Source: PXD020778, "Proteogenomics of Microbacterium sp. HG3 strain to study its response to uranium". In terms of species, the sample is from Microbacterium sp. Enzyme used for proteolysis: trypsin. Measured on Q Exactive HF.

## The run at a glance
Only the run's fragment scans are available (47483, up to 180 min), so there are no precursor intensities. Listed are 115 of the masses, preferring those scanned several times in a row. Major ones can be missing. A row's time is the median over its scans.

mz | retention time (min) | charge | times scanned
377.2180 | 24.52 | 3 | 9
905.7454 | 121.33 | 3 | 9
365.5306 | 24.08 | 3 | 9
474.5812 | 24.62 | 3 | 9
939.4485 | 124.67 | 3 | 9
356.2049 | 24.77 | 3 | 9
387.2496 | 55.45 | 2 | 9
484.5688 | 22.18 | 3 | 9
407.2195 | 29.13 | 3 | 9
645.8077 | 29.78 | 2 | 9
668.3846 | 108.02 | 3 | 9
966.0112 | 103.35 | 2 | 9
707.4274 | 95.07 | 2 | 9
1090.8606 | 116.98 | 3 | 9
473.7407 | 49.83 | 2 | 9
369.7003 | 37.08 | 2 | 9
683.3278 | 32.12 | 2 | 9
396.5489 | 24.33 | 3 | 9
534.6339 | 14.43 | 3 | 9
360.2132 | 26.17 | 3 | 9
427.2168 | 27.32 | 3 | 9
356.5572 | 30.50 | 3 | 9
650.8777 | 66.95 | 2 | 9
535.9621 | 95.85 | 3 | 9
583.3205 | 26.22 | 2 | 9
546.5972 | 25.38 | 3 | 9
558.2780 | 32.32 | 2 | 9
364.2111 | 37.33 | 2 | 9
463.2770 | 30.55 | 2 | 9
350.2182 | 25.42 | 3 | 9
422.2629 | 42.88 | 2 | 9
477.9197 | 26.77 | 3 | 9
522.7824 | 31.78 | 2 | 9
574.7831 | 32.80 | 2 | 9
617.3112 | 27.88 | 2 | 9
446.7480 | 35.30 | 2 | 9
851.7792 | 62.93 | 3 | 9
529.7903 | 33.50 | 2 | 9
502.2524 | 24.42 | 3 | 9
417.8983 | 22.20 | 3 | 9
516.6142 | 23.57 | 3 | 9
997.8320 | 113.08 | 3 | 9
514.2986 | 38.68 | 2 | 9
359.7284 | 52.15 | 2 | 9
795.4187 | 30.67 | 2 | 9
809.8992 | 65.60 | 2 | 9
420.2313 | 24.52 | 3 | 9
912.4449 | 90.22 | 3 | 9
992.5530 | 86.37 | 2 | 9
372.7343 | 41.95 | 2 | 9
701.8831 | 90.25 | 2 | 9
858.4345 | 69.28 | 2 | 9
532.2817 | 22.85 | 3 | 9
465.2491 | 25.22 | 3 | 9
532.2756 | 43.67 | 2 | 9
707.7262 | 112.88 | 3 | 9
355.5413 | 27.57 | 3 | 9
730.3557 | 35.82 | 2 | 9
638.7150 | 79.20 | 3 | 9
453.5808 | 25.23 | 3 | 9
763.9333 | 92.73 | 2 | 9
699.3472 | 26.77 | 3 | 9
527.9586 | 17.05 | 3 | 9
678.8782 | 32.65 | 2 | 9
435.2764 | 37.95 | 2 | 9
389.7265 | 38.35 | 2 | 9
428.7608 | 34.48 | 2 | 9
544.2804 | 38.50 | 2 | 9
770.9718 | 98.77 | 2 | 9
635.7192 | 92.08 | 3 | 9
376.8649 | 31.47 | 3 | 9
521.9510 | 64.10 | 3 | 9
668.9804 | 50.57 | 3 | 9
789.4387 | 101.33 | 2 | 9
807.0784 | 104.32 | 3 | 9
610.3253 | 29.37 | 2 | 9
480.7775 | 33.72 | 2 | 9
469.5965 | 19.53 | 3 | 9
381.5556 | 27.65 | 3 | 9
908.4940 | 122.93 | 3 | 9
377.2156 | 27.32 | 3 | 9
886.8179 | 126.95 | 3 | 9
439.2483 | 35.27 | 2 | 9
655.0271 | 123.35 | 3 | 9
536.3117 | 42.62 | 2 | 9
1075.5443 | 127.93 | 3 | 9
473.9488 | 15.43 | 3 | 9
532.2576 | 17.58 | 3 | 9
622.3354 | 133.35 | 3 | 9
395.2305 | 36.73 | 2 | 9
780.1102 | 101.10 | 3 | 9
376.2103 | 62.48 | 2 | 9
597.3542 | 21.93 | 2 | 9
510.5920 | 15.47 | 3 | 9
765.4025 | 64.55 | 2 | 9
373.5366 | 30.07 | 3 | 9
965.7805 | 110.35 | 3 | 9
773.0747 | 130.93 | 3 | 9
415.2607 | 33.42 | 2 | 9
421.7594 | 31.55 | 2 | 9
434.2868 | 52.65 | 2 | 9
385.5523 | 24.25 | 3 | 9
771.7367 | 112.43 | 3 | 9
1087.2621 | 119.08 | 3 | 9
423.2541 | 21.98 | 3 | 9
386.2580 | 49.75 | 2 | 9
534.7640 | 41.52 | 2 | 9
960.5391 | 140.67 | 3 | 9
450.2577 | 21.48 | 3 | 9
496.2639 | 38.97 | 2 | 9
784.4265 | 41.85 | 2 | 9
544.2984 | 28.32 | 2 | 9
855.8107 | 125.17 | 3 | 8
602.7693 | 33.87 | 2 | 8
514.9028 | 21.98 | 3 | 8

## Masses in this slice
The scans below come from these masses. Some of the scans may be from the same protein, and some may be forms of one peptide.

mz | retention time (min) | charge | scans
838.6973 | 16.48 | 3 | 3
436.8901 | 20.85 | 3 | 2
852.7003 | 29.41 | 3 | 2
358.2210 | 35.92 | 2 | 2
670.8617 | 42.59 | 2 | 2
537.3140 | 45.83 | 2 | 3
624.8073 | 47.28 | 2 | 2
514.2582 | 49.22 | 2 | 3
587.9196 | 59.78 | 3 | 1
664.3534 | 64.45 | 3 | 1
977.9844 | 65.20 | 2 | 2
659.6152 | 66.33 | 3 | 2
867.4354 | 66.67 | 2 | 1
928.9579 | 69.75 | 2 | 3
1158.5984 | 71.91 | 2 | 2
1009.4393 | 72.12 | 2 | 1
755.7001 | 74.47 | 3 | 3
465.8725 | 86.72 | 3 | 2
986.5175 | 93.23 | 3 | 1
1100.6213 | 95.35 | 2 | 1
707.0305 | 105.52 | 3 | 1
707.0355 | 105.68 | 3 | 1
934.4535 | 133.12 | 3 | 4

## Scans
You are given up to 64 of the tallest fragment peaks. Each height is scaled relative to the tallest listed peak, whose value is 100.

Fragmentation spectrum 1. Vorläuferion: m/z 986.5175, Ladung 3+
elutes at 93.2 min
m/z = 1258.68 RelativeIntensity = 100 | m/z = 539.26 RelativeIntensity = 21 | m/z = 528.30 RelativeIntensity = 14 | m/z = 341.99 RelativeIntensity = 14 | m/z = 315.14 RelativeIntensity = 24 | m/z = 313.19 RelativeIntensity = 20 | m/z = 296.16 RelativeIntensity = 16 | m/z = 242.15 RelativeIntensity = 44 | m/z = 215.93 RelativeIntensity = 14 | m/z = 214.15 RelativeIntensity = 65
Plausible peptides: {"QLAGWISEGAVTVSYHPVALLTASSNGTK": "low, 60%"}
Interpreted peaks:
| m/z | ion |
|---|---|
| 214.15 | a2 |
| 242.15 | b2 |
| 296.16 | b3-NH3 |
| 313.19 | b3 |
| 315.14 | int AGW |
| 539.26 | b5-NH3 |
| 1258.68 | y13 |

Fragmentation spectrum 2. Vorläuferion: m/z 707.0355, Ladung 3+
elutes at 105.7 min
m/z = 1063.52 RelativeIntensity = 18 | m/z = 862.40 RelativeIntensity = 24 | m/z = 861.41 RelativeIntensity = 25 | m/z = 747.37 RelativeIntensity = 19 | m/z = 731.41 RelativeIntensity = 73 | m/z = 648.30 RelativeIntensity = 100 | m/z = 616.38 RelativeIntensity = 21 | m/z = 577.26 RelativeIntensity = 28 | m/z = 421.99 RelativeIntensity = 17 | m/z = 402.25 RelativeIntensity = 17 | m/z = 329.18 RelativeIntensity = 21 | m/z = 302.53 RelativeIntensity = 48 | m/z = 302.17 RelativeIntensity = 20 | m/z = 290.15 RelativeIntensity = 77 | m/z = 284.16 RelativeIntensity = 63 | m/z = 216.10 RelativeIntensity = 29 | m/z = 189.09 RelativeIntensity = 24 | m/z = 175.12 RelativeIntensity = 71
Plausible peptides: {"STLITNIAELTTNVATADDR": "fairly high, 90%"}
Interpreted peaks:
| m/z | ion |
|---|---|
| 175.12 | y1 |
| 189.09 | b2 |
| 216.10 | int TN |
| 284.16 | b3-H2O |
| 290.15 | y2 |
| 302.17 | b3 |
| 329.18 | int ITN |
| 577.26 | y5 |
| 648.30 | y6 |
| 747.37 | y7 |
| 861.41 | y8 |
| 1063.52 | y10 |

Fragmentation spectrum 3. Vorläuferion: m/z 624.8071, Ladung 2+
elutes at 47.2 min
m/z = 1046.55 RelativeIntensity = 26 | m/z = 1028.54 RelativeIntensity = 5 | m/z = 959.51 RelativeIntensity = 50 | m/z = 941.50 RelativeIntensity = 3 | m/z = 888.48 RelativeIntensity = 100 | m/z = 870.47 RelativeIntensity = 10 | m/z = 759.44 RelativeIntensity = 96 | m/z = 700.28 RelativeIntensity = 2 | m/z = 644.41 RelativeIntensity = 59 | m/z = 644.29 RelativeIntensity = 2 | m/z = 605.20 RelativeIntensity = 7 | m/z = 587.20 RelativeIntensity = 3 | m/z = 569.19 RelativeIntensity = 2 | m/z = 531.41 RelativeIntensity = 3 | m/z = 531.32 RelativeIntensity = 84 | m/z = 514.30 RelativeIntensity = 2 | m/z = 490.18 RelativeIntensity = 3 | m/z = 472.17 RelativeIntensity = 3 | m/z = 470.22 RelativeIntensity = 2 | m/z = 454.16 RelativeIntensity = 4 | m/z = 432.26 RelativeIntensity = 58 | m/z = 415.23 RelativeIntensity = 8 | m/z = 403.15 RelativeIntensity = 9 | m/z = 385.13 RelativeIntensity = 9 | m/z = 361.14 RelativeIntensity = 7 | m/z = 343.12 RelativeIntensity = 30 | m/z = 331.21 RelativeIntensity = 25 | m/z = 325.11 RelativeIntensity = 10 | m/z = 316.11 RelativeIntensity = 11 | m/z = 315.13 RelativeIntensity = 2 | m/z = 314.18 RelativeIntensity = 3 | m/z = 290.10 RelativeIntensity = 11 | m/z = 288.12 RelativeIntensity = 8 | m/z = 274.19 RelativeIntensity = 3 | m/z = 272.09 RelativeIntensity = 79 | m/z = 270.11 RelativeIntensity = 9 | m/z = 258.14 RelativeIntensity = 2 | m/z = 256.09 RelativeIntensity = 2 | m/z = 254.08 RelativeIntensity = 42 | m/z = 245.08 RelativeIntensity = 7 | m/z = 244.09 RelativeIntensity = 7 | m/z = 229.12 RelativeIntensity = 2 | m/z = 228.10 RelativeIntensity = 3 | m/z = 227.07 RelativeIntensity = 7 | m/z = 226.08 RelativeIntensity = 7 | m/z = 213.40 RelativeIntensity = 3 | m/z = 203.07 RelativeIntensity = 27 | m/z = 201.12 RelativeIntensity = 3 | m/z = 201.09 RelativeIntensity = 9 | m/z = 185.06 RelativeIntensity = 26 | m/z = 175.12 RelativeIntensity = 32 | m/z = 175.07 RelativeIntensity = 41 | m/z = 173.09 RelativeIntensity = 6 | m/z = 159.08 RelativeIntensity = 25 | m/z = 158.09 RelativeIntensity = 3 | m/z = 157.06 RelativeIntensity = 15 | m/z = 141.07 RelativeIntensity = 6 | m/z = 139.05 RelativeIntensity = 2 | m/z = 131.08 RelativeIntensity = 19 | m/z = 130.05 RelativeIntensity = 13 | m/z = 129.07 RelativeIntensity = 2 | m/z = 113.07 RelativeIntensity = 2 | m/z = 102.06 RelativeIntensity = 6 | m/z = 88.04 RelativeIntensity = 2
Plausible peptides: {"DSSAEDIVTGVR": "high, 99%"}
Interpreted peaks:
| m/z | ion |
|---|---|
| 88.04 | a1 |
| 102.06 | Imm-E |
| 131.08 | int SA-CO |
| 141.07 | int SA-H2O |
| 158.09 | y1-NH3 |
| 159.08 | int SA |
| 173.09 | int AE-CO |
| 175.07 | a2 |
| 175.12 | y1 |
| 185.06 | b2-H2O |
| 201.09 | int AE |
| 201.12 | int VT |
| 203.07 | b2 |
| 227.07 | int ED-H2O |
| 229.12 | int DI |
| 245.08 | int ED |
| 258.14 | int VTG |
| 270.11 | int SAE-H2O |
| 272.09 | b3-H2O |
| 274.19 | y2 |
| 288.12 | int SAE |
| 290.10 | b3 |
| 314.18 | y3-NH3 |
| 316.11 | int AED |
| 331.21 | y3 |
| 343.12 | b4-H2O |
| 361.14 | b4 |
| 403.15 | int SAED |
| 415.23 | y4-NH3 |
| 432.26 | y4 |
| 472.17 | b5-H2O |
| 490.18 | b5 |
| 514.30 | y5-NH3 |
| 531.32 | y5 |
| 587.20 | b6-H2O |
| 605.20 | b6 |
| 644.41 | y6 |
| 700.28 | b7-H2O |
| 759.44 | y7 |
| 870.47 | y8-H2O |
| 888.48 | y8 |
| 941.50 | y9-H2O |
| 959.51 | y9 |
| 1028.54 | y10-H2O |
| 1046.55 | y10 |

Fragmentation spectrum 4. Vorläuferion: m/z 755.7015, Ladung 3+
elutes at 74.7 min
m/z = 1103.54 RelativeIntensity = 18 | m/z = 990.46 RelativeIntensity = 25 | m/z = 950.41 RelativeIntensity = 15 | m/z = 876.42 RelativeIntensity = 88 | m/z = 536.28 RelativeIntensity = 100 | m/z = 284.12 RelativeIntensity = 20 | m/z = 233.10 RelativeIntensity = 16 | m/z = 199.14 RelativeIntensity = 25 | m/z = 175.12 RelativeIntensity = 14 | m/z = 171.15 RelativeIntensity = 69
Plausible peptides: {"VVEYGTADDVILNPQDPYTR": "fairly high, 90%"}
Interpreted peaks:
| m/z | ion |
|---|---|
| 171.15 | a2 |
| 175.12 | y1 |
| 199.14 | b2 |
| 536.28 | y4 |
| 876.42 | y7 |
| 950.41 | b9 |
| 990.46 | y8 |
| 1103.54 | y9 |

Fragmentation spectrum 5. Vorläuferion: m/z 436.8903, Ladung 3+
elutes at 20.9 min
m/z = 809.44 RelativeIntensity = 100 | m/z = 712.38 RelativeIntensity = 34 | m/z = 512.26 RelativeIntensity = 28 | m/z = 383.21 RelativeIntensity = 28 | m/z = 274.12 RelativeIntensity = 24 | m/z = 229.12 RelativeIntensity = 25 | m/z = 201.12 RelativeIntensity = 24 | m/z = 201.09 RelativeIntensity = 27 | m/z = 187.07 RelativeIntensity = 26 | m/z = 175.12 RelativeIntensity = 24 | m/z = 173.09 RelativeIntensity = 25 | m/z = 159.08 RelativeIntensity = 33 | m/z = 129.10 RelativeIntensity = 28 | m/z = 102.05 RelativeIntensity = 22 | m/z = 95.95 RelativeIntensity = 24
Plausible peptides: {"LDAEAPSIEHAR": "high, 99%"}
Interpreted peaks:
| m/z | ion |
|---|---|
| 102.05 | Imm-E |
| 159.08 | int DA-CO |
| 173.09 | int AE-CO |
| 175.12 | y1 |
| 187.07 | int DA |
| 201.09 | int AE |
| 201.12 | a2 |
| 229.12 | b2 |
| 383.21 | y3 |
| 512.26 | y4 |
| 712.38 | y6 |
| 809.44 | y7 |

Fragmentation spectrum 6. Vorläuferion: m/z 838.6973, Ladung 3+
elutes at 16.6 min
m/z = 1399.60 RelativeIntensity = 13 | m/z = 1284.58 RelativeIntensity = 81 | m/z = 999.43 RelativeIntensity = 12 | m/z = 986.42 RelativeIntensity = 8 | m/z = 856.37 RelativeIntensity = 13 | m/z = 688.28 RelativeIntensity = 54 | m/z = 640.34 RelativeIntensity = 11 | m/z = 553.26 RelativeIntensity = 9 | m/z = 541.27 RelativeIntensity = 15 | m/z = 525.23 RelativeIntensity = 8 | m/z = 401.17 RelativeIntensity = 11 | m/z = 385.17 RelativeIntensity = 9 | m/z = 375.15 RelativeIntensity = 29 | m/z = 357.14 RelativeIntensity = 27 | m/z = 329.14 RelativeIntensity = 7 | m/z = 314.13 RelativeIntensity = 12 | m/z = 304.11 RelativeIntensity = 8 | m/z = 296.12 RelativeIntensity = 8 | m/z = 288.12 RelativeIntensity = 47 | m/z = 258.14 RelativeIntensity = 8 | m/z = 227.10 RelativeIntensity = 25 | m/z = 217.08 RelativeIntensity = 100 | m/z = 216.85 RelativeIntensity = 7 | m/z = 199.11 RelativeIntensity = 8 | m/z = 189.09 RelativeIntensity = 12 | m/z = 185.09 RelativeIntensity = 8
Plausible peptides: {"TDASPAPESASTDPSTDEDVHEQK": "fairly high, 90%"}
Interpreted peaks:
| m/z | ion |
|---|---|
| 185.09 | int SP |
| 189.09 | a2 |
| 199.11 | int PE-CO |
| 217.08 | b2 |
| 227.10 | int PE |
| 258.14 | y2-NH3 |
| 288.12 | b3 |
| 296.12 | int PES-H2O |
| 304.11 | int STD |
| 314.13 | int PES |
| 357.14 | b4-H2O |
| 375.15 | b4 |
| 385.17 | int APES |
| 401.17 | int STDP |
| 525.23 | b6-H2O |
| 541.27 | y4 |
| 553.26 | int PAPESA |
| 640.34 | y5 |
| 856.37 | b9 |
| 986.42 | y18++ |
| 999.43 | y8 |
| 1284.58 | y11 |
| 1399.60 | y12 |

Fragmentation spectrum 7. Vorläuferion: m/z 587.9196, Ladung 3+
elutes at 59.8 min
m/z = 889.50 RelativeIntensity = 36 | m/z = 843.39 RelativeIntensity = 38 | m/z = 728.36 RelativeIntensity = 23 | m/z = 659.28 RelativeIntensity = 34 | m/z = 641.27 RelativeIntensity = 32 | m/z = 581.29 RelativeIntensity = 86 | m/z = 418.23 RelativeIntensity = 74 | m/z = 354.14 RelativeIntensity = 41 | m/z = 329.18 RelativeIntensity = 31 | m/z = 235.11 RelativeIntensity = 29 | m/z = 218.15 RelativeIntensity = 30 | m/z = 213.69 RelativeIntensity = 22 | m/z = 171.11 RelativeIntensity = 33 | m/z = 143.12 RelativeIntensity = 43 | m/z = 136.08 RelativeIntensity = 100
Plausible peptides: {"TDHFGTMEDFYAEAK": "high, 99%"}
Interpreted peaks:
| m/z | ion |
|---|---|
| 136.08 | Imm-Y |
| 218.15 | y2 |
| 235.11 | int YA |
| 329.18 | y3-H2O |
| 354.14 | b3 |
| 418.23 | y4 |
| 581.29 | y5 |
| 641.27 | b6-H2O |
| 659.28 | b6 |
| 728.36 | y6 |
| 843.39 | y7 |

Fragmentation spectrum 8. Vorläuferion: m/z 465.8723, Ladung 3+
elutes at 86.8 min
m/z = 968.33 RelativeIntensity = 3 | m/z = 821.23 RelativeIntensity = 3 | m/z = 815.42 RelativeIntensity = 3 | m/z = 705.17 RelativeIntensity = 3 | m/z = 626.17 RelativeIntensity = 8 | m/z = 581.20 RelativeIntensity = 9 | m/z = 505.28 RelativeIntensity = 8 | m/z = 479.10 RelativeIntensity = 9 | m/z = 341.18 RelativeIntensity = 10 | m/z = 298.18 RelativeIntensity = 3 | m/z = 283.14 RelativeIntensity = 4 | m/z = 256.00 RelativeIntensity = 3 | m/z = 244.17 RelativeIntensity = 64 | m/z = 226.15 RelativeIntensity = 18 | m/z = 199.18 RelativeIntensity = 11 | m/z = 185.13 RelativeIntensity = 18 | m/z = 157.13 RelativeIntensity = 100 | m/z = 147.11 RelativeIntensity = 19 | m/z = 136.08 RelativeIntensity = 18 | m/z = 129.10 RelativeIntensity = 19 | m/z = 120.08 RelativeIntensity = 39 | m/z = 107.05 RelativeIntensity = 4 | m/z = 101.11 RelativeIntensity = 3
Plausible peptides: not identified

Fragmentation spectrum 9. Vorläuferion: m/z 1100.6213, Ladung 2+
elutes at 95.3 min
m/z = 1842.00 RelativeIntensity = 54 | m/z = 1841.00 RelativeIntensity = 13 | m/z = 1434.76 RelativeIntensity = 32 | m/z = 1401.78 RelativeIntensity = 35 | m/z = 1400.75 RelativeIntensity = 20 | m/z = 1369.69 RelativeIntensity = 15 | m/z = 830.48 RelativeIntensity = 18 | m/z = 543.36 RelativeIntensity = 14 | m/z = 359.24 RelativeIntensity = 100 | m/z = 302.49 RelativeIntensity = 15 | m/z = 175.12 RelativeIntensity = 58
Plausible peptides: {"SGDGVIC[Carbamidomethyl]RIMVRTVLLAAIR": "low, 40%", "LVEAVMRPSTTLNTIVDALR selected as M+1": "very low, 5%"}
Protein: HTH araC/xylS-type domain-containing protein (NS220_09950, A0A147EWQ6, Microbacterium testaceum), if the peptide is right
Interpreted peaks, taking the likeliest candidate:
| m/z | ion |
|---|---|
| 175.12 | y1 |
| 359.24 | y3 |
| 543.36 | y5 |
| 1842.00 | b17 |

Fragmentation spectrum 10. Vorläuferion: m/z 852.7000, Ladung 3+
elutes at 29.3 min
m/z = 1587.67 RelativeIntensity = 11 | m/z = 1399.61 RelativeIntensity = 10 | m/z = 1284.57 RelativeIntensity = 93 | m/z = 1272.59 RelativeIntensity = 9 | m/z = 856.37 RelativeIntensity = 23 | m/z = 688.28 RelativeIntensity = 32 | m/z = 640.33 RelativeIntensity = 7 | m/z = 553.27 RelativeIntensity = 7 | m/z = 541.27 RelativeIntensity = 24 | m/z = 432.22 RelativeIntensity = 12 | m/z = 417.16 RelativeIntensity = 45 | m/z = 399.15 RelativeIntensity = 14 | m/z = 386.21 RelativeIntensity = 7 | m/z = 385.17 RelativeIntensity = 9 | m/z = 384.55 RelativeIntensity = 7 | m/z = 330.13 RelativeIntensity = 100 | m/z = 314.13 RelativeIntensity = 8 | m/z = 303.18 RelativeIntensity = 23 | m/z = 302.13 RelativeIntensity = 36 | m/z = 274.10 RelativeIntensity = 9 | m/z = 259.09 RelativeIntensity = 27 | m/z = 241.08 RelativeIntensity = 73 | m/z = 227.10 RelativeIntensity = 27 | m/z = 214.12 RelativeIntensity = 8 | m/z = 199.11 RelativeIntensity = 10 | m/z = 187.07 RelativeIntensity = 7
Against scan 6, the neutral mass is about 42.01 Da heavier. Shared peaks include that scan's y4, y5, y11 and y12. Shifted by that mass: scan 6's b2 to 259.09, b3 to 330.13, b4 to 417.16.
Plausible peptides: {"[Acetyl]-TDASPAPESASTDPSTDEDVHEQK": "fairly high, 90%"}
Interpreted peaks:
| m/z | ion |
|---|---|
| 187.07 | int DA |
| 199.11 | int PE-CO |
| 227.10 | int PE |
| 241.08 | b2-H2O |
| 259.09 | b2 |
| 274.10 | int DAS |
| 302.13 | a3 |
| 314.13 | int PES |
| 330.13 | b3 |
| 385.17 | int APES |
| 386.21 | y3-H2O |
| 399.15 | b4-H2O |
| 417.16 | b4 |
| 541.27 | y4 |
| 640.33 | y5 |
| 1284.57 | y11 |
| 1399.61 | y12 |
| 1587.67 | y14 |

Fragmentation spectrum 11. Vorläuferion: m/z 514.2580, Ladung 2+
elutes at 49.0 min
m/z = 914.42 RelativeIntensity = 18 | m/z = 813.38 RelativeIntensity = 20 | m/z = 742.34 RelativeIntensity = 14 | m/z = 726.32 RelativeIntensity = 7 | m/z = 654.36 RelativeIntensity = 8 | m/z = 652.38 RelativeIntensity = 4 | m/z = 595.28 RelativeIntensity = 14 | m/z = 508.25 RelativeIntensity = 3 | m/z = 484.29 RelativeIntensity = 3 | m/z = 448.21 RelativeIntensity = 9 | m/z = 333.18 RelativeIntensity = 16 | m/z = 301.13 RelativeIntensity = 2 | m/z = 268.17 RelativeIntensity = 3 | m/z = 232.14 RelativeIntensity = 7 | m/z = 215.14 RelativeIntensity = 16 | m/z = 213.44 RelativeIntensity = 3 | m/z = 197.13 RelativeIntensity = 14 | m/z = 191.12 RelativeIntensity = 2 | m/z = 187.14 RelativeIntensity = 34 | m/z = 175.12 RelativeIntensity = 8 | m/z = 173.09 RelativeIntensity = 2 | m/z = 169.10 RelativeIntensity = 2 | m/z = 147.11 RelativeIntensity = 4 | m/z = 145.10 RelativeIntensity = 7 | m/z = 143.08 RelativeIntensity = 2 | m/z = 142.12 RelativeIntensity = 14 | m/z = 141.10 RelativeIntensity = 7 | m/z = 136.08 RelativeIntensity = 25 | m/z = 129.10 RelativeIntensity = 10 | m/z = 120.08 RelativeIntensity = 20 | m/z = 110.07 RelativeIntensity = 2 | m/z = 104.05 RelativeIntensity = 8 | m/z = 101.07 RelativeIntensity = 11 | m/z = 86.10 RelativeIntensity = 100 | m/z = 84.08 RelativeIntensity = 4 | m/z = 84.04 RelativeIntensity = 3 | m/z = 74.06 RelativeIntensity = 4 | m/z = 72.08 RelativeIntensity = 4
Plausible peptides: {"ITAFFDGEK": "high, 99%"}
Protein: Flagellar biosynthesis protein (F6W70_08915, A0AAD4A0D7, Microbacterium maritypicum)
Interpreted peaks:
| m/z | ion |
|---|---|
| 74.06 | Imm-T |
| 84.04 | Imm-E-H2O |
| 84.08 | Imm-K-NH3 |
| 86.10 | Imm-L/I |
| 120.08 | Imm-F |
| 129.10 | y1-H2O |
| 145.10 | int TA-CO |
| 147.11 | y1 |
| 173.09 | int TA |
| 187.14 | a2 |
| 197.13 | b2-H2O |
| 215.14 | b2 |
| 268.17 | b3-H2O |
| 333.18 | y3 |
| 448.21 | y4 |
| 595.28 | y5 |
| 742.34 | y6 |
| 813.38 | y7 |
| 914.42 | y8 |

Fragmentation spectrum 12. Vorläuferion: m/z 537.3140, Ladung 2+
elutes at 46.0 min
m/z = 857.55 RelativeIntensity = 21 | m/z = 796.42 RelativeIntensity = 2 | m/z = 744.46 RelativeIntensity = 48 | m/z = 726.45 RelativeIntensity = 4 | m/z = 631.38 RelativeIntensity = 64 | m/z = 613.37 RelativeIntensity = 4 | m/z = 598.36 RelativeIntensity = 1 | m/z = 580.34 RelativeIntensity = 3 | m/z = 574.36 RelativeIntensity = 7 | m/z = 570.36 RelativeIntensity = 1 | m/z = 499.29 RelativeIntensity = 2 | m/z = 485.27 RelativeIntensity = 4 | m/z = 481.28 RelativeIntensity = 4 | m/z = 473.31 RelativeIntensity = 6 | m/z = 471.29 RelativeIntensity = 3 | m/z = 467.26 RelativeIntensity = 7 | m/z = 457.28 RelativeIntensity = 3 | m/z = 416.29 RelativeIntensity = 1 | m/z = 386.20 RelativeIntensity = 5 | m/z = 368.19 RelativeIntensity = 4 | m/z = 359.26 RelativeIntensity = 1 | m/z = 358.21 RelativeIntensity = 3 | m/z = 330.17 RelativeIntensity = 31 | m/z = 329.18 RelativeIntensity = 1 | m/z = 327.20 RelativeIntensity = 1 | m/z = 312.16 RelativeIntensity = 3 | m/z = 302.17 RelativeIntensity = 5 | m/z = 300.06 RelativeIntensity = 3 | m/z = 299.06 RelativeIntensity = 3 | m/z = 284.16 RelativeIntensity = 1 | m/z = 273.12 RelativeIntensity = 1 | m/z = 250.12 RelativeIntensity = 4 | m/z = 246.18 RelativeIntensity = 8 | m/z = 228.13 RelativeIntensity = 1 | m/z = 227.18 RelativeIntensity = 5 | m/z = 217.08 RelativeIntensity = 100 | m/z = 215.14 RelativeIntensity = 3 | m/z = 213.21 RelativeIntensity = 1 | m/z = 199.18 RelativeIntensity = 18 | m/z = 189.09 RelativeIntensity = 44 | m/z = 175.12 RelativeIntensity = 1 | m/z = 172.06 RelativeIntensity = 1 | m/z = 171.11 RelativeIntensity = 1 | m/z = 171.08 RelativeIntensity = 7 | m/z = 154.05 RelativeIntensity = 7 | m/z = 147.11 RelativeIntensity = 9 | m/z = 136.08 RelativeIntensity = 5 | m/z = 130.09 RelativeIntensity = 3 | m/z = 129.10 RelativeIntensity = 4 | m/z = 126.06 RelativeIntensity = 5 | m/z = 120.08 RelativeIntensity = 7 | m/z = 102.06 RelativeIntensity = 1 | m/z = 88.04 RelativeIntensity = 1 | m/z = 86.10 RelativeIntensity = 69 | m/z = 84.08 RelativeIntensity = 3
Plausible peptides: {"SEIIGTGGLVK": "high, 99%"}
Protein: Dihydrolipoyl dehydrogenase (pdhD, A0A4Y4B627, Microbacterium maritypicum)
Interpreted peaks:
| m/z | ion |
|---|---|
| 84.08 | Imm-K-NH3 |
| 86.10 | Imm-L/I |
| 102.06 | Imm-E |
| 129.10 | y1-H2O |
| 130.09 | y1-NH3 |
| 147.11 | y1 |
| 171.11 | int IG |
| 189.09 | a2 |
| 199.18 | int II-CO |
| 217.08 | b2 |
| 227.18 | int II |
| 228.13 | int GGL |
| 246.18 | y2 |
| 273.12 | int GTGG |
| 302.17 | a3 |
| 312.16 | b3-H2O |
| 327.20 | int GGLV |
| 329.18 | int IGTG |
| 330.17 | b3 |
| 359.26 | y3 |
| 416.29 | y4 |
| 473.31 | y5 |
| 574.36 | y6 |
| 613.37 | y7-H2O |
| 631.38 | y7 |
| 726.45 | y8-H2O |
| 744.46 | y8 |
| 857.55 | y9 |

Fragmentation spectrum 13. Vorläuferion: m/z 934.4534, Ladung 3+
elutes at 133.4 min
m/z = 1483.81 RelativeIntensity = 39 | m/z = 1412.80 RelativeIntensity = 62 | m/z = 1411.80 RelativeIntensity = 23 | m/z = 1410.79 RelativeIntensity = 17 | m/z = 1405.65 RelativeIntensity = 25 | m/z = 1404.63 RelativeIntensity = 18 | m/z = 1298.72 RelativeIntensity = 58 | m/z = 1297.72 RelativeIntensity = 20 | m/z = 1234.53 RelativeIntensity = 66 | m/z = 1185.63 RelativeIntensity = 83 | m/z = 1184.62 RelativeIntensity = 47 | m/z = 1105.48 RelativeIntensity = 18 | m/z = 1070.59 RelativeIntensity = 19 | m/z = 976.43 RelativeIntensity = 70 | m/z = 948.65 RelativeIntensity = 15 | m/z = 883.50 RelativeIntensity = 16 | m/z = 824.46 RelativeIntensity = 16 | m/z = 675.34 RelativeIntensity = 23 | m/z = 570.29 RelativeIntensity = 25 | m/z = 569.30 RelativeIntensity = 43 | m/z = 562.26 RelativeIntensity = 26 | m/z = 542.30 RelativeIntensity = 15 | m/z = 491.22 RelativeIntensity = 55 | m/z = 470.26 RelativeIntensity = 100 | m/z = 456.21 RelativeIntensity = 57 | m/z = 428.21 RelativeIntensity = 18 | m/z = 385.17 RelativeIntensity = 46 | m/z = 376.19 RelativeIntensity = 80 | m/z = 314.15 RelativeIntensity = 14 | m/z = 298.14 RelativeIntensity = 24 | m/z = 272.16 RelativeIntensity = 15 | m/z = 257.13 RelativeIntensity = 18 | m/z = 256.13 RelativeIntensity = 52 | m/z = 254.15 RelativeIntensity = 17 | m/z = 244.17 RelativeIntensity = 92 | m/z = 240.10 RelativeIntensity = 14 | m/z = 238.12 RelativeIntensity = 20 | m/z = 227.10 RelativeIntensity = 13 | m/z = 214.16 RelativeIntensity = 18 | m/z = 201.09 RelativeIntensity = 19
Plausible peptides: {"GLTLEQTVEAVQQGIEEGEDLADGSGR": "fairly high, 90%"}
Interpreted peaks:
| m/z | ion |
|---|---|
| 244.17 | a3 |
| 254.15 | b3-H2O |
| 272.16 | b3 |
| 314.15 | int QQG |
| 376.19 | y4 |
| 428.21 | int EAVQ |
| 491.22 | y5 |
| 562.26 | y6 |
| 675.34 | y7 |
| 824.46 | b8-H2O |
| 976.43 | y10 |
| 1105.48 | y11 |
| 1234.53 | y12 |
| 1404.63 | y14 |
Looks chimeric with: SPAEALLDSVLDALPEPK (2+, m/z 933.00): b3 256.13, b4 385.17, b5 456.21, y4 470.26, b6 569.30

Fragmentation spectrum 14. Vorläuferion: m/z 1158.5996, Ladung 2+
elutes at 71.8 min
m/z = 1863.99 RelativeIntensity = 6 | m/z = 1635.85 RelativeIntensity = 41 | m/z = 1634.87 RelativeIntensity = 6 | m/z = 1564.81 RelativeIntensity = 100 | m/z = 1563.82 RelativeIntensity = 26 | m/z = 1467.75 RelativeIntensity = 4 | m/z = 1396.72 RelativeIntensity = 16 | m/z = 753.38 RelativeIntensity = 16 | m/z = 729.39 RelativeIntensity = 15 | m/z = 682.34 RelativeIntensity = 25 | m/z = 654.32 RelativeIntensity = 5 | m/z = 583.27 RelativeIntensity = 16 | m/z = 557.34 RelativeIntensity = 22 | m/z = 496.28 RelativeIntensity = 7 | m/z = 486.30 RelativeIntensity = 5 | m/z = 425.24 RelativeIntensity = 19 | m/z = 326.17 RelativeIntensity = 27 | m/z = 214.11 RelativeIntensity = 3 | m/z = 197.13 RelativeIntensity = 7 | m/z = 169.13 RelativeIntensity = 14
Plausible peptides: {"AADPVEVAPAPVVDAANGDAPLTR": "fairly high, 90%"}
Interpreted peaks:
| m/z | ion |
|---|---|
| 326.17 | int PVE |
| 425.24 | int PVEV |
| 486.30 | y4 |
| 496.28 | int PVEVA |
| 557.34 | y5 |
| 583.27 | b6 |
| 682.34 | b7 |
| 729.39 | y7 |
| 753.38 | b8 |
| 1563.82 | y16 |
| 1634.87 | y17 |

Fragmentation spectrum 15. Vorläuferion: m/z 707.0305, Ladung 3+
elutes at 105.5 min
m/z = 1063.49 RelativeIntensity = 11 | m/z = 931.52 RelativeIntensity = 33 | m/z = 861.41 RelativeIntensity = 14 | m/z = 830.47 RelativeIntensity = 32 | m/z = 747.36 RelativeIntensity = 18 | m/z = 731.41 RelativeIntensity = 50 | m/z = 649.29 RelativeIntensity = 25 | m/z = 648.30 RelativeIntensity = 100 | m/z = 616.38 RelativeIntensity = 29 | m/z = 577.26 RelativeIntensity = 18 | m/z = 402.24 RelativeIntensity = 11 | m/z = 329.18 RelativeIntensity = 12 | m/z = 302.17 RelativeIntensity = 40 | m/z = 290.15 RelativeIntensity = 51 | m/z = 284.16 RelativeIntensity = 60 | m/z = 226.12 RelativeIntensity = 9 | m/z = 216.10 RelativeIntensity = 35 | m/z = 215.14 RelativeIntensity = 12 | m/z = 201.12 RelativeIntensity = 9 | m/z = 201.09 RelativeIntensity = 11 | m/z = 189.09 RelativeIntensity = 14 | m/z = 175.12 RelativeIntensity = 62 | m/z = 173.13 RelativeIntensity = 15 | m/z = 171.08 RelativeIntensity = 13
The same precursor as scan 2 and at about the same time. The peaks in common include that scan's b2, b3, y1, y2, y5, y6, y7 and y8.
Plausible peptides: {"STLITNIAELTTNVATADDR": "fairly high, 90%"}
Interpreted peaks:
| m/z | ion |
|---|---|
| 171.08 | b2-H2O |
| 175.12 | y1 |
| 189.09 | b2 |
| 201.09 | int AE |
| 216.10 | int TN |
| 284.16 | b3-H2O |
| 290.15 | y2 |
| 302.17 | b3 |
| 329.18 | int ITN |
| 577.26 | y5 |
| 648.30 | y6 |
| 747.36 | y7 |
| 861.41 | y8 |
| 1063.49 | y10 |
Looks chimeric with: MDKLGADFYFTVDTIINR (3+, m/z 707.02): y3 402.24, y5 616.38, y6 731.41, y7 830.47, y8 931.52

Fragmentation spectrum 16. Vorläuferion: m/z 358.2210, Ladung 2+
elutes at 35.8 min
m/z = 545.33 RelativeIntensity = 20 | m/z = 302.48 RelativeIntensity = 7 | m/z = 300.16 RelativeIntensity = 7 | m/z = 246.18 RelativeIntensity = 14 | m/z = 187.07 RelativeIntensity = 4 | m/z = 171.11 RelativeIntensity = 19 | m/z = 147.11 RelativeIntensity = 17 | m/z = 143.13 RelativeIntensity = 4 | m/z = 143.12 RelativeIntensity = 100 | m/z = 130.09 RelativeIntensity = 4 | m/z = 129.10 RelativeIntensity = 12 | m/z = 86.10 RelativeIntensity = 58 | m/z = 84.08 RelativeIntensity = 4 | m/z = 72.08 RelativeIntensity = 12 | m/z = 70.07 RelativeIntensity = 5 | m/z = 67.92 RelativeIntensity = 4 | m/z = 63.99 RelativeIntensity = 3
Plausible peptides: {"GLEGLVK": "fairly high, 95%"}
Protein: Dihydrolipoyl dehydrogenase (pdhD, A0A4Y4B627, Microbacterium maritypicum)
Interpreted peaks:
| m/z | ion |
|---|---|
| 72.08 | Imm-V |
| 84.08 | Imm-K-NH3 |
| 86.10 | Imm-L/I |
| 129.10 | y1-H2O |
| 130.09 | y1-NH3 |
| 143.12 | a2 |
| 147.11 | y1 |
| 171.11 | b2 |
| 187.07 | int EG |
| 246.18 | y2 |
| 300.16 | b3 |
| 545.33 | y5 |

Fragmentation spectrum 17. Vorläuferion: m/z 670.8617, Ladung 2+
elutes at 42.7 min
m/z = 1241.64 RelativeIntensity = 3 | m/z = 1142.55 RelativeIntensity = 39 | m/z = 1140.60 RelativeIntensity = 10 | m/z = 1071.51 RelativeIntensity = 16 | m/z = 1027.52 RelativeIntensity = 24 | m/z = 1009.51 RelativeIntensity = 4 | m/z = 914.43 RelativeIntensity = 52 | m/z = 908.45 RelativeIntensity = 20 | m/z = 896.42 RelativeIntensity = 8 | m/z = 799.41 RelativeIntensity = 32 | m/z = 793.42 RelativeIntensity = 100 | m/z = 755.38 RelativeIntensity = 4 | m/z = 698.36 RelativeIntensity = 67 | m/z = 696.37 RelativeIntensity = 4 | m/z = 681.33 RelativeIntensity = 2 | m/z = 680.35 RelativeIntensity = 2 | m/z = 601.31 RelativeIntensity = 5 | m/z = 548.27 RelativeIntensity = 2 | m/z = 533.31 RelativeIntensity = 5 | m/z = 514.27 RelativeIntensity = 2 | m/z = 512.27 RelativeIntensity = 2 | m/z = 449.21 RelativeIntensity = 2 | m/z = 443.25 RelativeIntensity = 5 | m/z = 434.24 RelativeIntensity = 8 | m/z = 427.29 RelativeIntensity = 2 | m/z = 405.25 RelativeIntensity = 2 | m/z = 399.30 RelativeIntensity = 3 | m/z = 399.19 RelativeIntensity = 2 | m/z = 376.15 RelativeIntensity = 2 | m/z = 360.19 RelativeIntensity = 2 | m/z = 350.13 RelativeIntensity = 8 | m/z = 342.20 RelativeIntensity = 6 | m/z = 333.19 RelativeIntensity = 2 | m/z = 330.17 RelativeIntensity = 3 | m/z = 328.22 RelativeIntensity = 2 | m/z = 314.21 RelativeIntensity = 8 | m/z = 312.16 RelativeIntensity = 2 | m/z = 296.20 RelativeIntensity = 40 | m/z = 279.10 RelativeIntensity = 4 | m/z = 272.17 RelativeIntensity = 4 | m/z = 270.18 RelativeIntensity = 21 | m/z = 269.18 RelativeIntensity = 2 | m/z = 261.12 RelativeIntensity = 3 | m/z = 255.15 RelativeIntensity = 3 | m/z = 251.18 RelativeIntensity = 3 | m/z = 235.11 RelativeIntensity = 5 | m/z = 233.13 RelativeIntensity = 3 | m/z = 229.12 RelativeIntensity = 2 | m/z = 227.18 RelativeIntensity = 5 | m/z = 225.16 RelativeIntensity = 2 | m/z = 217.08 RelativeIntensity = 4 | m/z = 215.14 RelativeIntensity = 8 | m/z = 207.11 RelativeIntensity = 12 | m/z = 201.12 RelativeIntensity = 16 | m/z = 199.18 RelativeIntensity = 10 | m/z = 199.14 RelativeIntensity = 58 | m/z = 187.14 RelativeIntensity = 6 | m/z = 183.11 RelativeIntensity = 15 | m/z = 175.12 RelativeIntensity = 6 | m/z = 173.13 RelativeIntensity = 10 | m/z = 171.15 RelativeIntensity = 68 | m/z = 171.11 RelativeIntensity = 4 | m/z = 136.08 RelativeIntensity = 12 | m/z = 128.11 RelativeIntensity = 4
Plausible peptides: {"VTLLDTPSGGGAPR": "high, 99%"}
Interpreted peaks:
| m/z | ion |
|---|---|
| 173.13 | a2 |
| 175.12 | y1 |
| 183.11 | b2-H2O |
| 201.12 | b2 |
| 255.15 | y2-NH3 |
| 272.17 | y2 |
| 296.20 | b3-H2O |
| 312.16 | int LDT-H2O |
| 314.21 | b3 |
| 328.22 | int TLL |
| 330.17 | int LDT |
| 342.20 | int LLD |
| 399.30 | a4 |
| 427.29 | b4 |
| 443.25 | int TLLD |
| 449.21 | y10-NH3++ |
| 514.27 | y6 |
| 601.31 | y7 |
| 680.35 | y8-H2O |
| 681.33 | y8-NH3 |
| 698.36 | y8 |
| 799.41 | y9 |
| 896.42 | y10-H2O |
| 914.43 | y10 |
| 1009.51 | y11-H2O |
| 1027.52 | y11 |
| 1140.60 | y12 |
Looks chimeric with: VVAYDPYVTSAR (2+, m/z 670.85): b2 199.14, b3 270.18, y3 333.19, y4 434.24, y5 533.31, b5 548.27, y6 696.37, y7 793.42, y8 908.45, y9 1071.51, y10 1142.55

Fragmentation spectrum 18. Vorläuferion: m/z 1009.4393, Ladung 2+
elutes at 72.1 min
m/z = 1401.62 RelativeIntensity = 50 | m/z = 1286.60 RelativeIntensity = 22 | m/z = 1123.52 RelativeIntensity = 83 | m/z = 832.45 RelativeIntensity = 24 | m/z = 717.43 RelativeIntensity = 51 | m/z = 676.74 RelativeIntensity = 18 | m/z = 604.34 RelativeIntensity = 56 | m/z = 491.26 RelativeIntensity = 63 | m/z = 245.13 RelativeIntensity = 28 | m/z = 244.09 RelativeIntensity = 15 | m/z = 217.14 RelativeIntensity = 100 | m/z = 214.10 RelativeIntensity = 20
Plausible peptides: {"MIENEDYC[Carbamidomethyl]MDIITQSR": "high, 99%"}
Interpreted peaks:
| m/z | ion |
|---|---|
| 217.14 | a2 |
| 244.09 | int EN |
| 245.13 | b2 |
| 491.26 | y4 |
| 604.34 | y5 |
| 717.43 | y6 |
| 832.45 | y7 |
| 1123.52 | y9 |
| 1286.60 | y10 |
| 1401.62 | y11 |

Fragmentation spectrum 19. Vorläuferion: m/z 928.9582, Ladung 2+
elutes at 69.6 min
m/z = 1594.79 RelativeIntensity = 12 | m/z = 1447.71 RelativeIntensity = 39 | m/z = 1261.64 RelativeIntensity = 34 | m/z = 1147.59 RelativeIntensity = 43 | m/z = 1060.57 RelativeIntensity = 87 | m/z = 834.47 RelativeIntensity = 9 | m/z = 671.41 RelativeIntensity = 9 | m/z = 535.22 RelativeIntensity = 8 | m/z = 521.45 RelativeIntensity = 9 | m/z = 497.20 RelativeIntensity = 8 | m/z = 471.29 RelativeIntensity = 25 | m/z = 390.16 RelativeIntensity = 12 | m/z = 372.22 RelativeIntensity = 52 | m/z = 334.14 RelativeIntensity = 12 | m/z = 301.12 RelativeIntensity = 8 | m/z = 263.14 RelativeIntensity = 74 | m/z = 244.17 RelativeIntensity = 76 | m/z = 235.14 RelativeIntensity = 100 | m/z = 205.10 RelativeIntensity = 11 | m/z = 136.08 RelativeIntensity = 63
Plausible peptides: {"VYFGENSPEYSIVGAPK": "high, 99%"}
Interpreted peaks:
| m/z | ion |
|---|---|
| 136.08 | Imm-Y |
| 205.10 | int FG |
| 235.14 | a2 |
| 244.17 | y2 |
| 263.14 | b2 |
| 301.12 | int GEN |
| 334.14 | int FGE |
| 372.22 | y4 |
| 390.16 | int PEY |
| 471.29 | y5 |
| 671.41 | y7 |
| 834.47 | y8 |
| 1060.57 | y10 |
| 1147.59 | y11 |
| 1261.64 | y12 |
| 1447.71 | y14 |
| 1594.79 | y15 |

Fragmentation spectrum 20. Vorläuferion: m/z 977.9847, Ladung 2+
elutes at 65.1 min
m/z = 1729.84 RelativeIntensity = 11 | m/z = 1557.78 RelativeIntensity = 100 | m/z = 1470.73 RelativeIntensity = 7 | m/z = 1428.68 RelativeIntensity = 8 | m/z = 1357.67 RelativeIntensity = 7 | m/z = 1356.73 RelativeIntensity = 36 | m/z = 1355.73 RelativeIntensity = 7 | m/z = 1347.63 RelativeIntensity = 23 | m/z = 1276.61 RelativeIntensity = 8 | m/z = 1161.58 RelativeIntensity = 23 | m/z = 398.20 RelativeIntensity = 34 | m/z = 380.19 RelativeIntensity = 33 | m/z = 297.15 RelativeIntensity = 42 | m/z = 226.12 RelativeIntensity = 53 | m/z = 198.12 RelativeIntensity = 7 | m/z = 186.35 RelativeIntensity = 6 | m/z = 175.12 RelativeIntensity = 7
Plausible peptides: {"PQATPIADTAQDLELSER": "fairly high, 90%"}
Interpreted peaks:
| m/z | ion |
|---|---|
| 175.12 | y1 |
| 198.12 | a2 |
| 226.12 | b2 |
| 297.15 | b3 |
| 380.19 | b4-H2O |
| 398.20 | b4 |
| 1161.58 | y10 |
| 1276.61 | y11 |
| 1347.63 | y12 |
| 1557.78 | y14 |
| 1729.84 | y16 |

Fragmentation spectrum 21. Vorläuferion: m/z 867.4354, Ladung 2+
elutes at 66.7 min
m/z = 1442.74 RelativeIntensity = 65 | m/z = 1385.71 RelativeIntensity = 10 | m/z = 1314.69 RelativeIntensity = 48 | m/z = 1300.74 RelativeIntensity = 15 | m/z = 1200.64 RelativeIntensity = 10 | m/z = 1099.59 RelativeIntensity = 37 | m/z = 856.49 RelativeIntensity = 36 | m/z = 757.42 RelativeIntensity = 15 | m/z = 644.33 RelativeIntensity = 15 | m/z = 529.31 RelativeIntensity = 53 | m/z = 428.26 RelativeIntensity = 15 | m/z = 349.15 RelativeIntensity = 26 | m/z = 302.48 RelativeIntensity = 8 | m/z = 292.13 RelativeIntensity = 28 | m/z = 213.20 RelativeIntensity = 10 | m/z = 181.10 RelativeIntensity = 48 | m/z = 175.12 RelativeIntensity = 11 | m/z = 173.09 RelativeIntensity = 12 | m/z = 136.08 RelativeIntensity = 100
Plausible peptides: {"YQGAGGTGWVIDTPGVR": "high, 99%"}
Interpreted peaks:
| m/z | ion |
|---|---|
| 136.08 | Imm-Y |
| 175.12 | y1 |
| 292.13 | b2 |
| 349.15 | b3 |
| 428.26 | y4 |
| 529.31 | y5 |
| 644.33 | y6 |
| 757.42 | y7 |
| 856.49 | y8 |
| 1099.59 | y10 |
| 1200.64 | y11 |
| 1314.69 | y13 |
| 1385.71 | y14 |
| 1442.74 | y15 |

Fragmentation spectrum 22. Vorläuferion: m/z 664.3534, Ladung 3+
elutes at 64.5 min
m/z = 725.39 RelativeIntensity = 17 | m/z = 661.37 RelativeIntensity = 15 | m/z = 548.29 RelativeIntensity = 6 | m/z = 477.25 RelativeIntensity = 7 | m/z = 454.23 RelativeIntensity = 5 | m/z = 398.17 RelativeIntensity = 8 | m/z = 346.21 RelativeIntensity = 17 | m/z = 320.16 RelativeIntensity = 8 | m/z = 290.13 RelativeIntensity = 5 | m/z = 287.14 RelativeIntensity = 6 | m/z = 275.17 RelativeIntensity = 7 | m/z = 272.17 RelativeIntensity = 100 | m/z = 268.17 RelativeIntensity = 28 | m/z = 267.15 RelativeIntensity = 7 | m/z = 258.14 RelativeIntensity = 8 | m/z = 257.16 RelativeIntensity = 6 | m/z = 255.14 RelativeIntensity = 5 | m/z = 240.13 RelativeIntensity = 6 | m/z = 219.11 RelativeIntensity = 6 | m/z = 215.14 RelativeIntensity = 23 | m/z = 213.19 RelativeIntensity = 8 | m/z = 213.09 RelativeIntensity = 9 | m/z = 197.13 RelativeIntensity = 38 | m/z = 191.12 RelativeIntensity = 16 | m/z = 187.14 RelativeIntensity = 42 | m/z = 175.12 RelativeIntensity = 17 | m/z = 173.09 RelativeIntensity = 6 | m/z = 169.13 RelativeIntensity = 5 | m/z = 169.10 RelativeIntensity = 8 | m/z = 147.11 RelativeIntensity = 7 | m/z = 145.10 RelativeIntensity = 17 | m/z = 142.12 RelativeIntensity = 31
Plausible peptides: {"ITAFFDGEKAHILAMAQK": "fairly high, 90%"}
Protein: Flagellar biosynthesis protein (F6W70_08915, A0AAD4A0D7, Microbacterium maritypicum)
Interpreted peaks:
| m/z | ion |
|---|---|
| 145.10 | int TA-CO |
| 147.11 | y1 |
| 173.09 | int TA |
| 187.14 | a2 |
| 191.12 | int AF-CO |
| 197.13 | b2-H2O |
| 215.14 | b2 |
| 219.11 | int AF |
| 257.16 | y2-H2O |
| 258.14 | y2-NH3 |
| 268.17 | b3-H2O |
| 275.17 | y2 |
| 320.16 | int TAF |
| 346.21 | y3 |
| 477.25 | y4 |
| 548.29 | y5 |
| 661.37 | y6 |

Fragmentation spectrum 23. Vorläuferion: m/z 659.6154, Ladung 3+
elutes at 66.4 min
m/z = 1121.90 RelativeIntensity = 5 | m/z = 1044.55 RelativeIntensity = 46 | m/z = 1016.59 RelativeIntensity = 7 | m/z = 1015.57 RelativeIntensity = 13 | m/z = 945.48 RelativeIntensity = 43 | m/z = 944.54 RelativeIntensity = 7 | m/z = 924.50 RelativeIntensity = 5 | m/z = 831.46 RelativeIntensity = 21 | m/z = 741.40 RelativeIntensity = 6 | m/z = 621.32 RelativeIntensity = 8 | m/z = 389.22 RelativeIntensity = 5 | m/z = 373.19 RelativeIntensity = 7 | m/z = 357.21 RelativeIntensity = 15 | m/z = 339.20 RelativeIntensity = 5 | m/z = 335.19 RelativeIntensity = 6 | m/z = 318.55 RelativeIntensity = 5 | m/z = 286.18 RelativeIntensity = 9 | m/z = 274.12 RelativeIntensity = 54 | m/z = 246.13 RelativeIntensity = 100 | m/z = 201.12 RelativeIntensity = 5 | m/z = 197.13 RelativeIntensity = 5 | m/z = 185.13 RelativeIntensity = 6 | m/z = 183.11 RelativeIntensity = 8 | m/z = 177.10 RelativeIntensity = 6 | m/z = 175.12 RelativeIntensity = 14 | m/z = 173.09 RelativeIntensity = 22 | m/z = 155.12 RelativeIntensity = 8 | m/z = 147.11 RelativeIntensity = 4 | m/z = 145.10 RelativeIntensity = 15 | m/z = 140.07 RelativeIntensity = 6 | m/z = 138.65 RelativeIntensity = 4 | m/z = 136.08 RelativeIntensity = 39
Plausible peptides: no peptide assigned

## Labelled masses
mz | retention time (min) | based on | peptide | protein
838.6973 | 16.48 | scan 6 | TDASPAPESASTDPSTDEDVHEQK | -
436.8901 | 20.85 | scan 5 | LDAEAPSIEHAR | -
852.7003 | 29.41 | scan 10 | [Acetyl]-TDASPAPESASTDPSTDEDVHEQK | -
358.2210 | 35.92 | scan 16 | GLEGLVK | pdhD
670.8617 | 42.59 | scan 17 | VTLLDTPSGGGAPR | -
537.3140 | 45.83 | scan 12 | SEIIGTGGLVK | pdhD
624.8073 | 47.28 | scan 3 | DSSAEDIVTGVR | -
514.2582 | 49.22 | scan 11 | ITAFFDGEK | Flagellar biosynthesis protein (A0AAD4A0D7)
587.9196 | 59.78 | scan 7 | TDHFGTMEDFYAEAK | -
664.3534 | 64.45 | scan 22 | ITAFFDGEKAHILAMAQK | Flagellar biosynthesis protein (A0AAD4A0D7)
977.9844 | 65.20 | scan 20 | PQATPIADTAQDLELSER | -
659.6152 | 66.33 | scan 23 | no label | -
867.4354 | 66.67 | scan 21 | YQGAGGTGWVIDTPGVR | -
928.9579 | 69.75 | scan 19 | VYFGENSPEYSIVGAPK | -
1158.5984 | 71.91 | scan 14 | AADPVEVAPAPVVDAANGDAPLTR | -
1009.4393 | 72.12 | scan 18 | MIENEDYC[Carbamidomethyl]MDIITQSR | -
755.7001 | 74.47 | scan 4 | VVEYGTADDVILNPQDPYTR | -
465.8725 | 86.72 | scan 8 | no label | -
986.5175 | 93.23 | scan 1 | QLAGWISEGAVTVSYHPVALLTASSNGTK (uncertain) | -
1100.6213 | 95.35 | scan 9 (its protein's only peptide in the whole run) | SGDGVIC[Carbamidomethyl]RIMVRTVLLAAIR (only a guess) | HTH araC/xylS-type domain-containing protein (A0A147EWQ6), if the peptide is right (rests on one peptide)
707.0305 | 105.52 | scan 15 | STLITNIAELTTNVATADDR | -
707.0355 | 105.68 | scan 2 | STLITNIAELTTNVATADDR | -
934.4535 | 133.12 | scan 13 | GLTLEQTVEAVQQGIEEGEDLADGSGR | -

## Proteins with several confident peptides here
- Scans 11 and 22: 2 peptides of Flagellar biosynthesis protein (F6W70_08915, A0AAD4A0D7, Microbacterium maritypicum). These scans cover residues 200-217 of its 338 residues.
- Scans 12 and 16: 2 peptides of Dihydrolipoyl dehydrogenase (pdhD, A0A4Y4B627, Microbacterium maritypicum). These scans cover residues 98-104 and 379-389 of its 457 residues.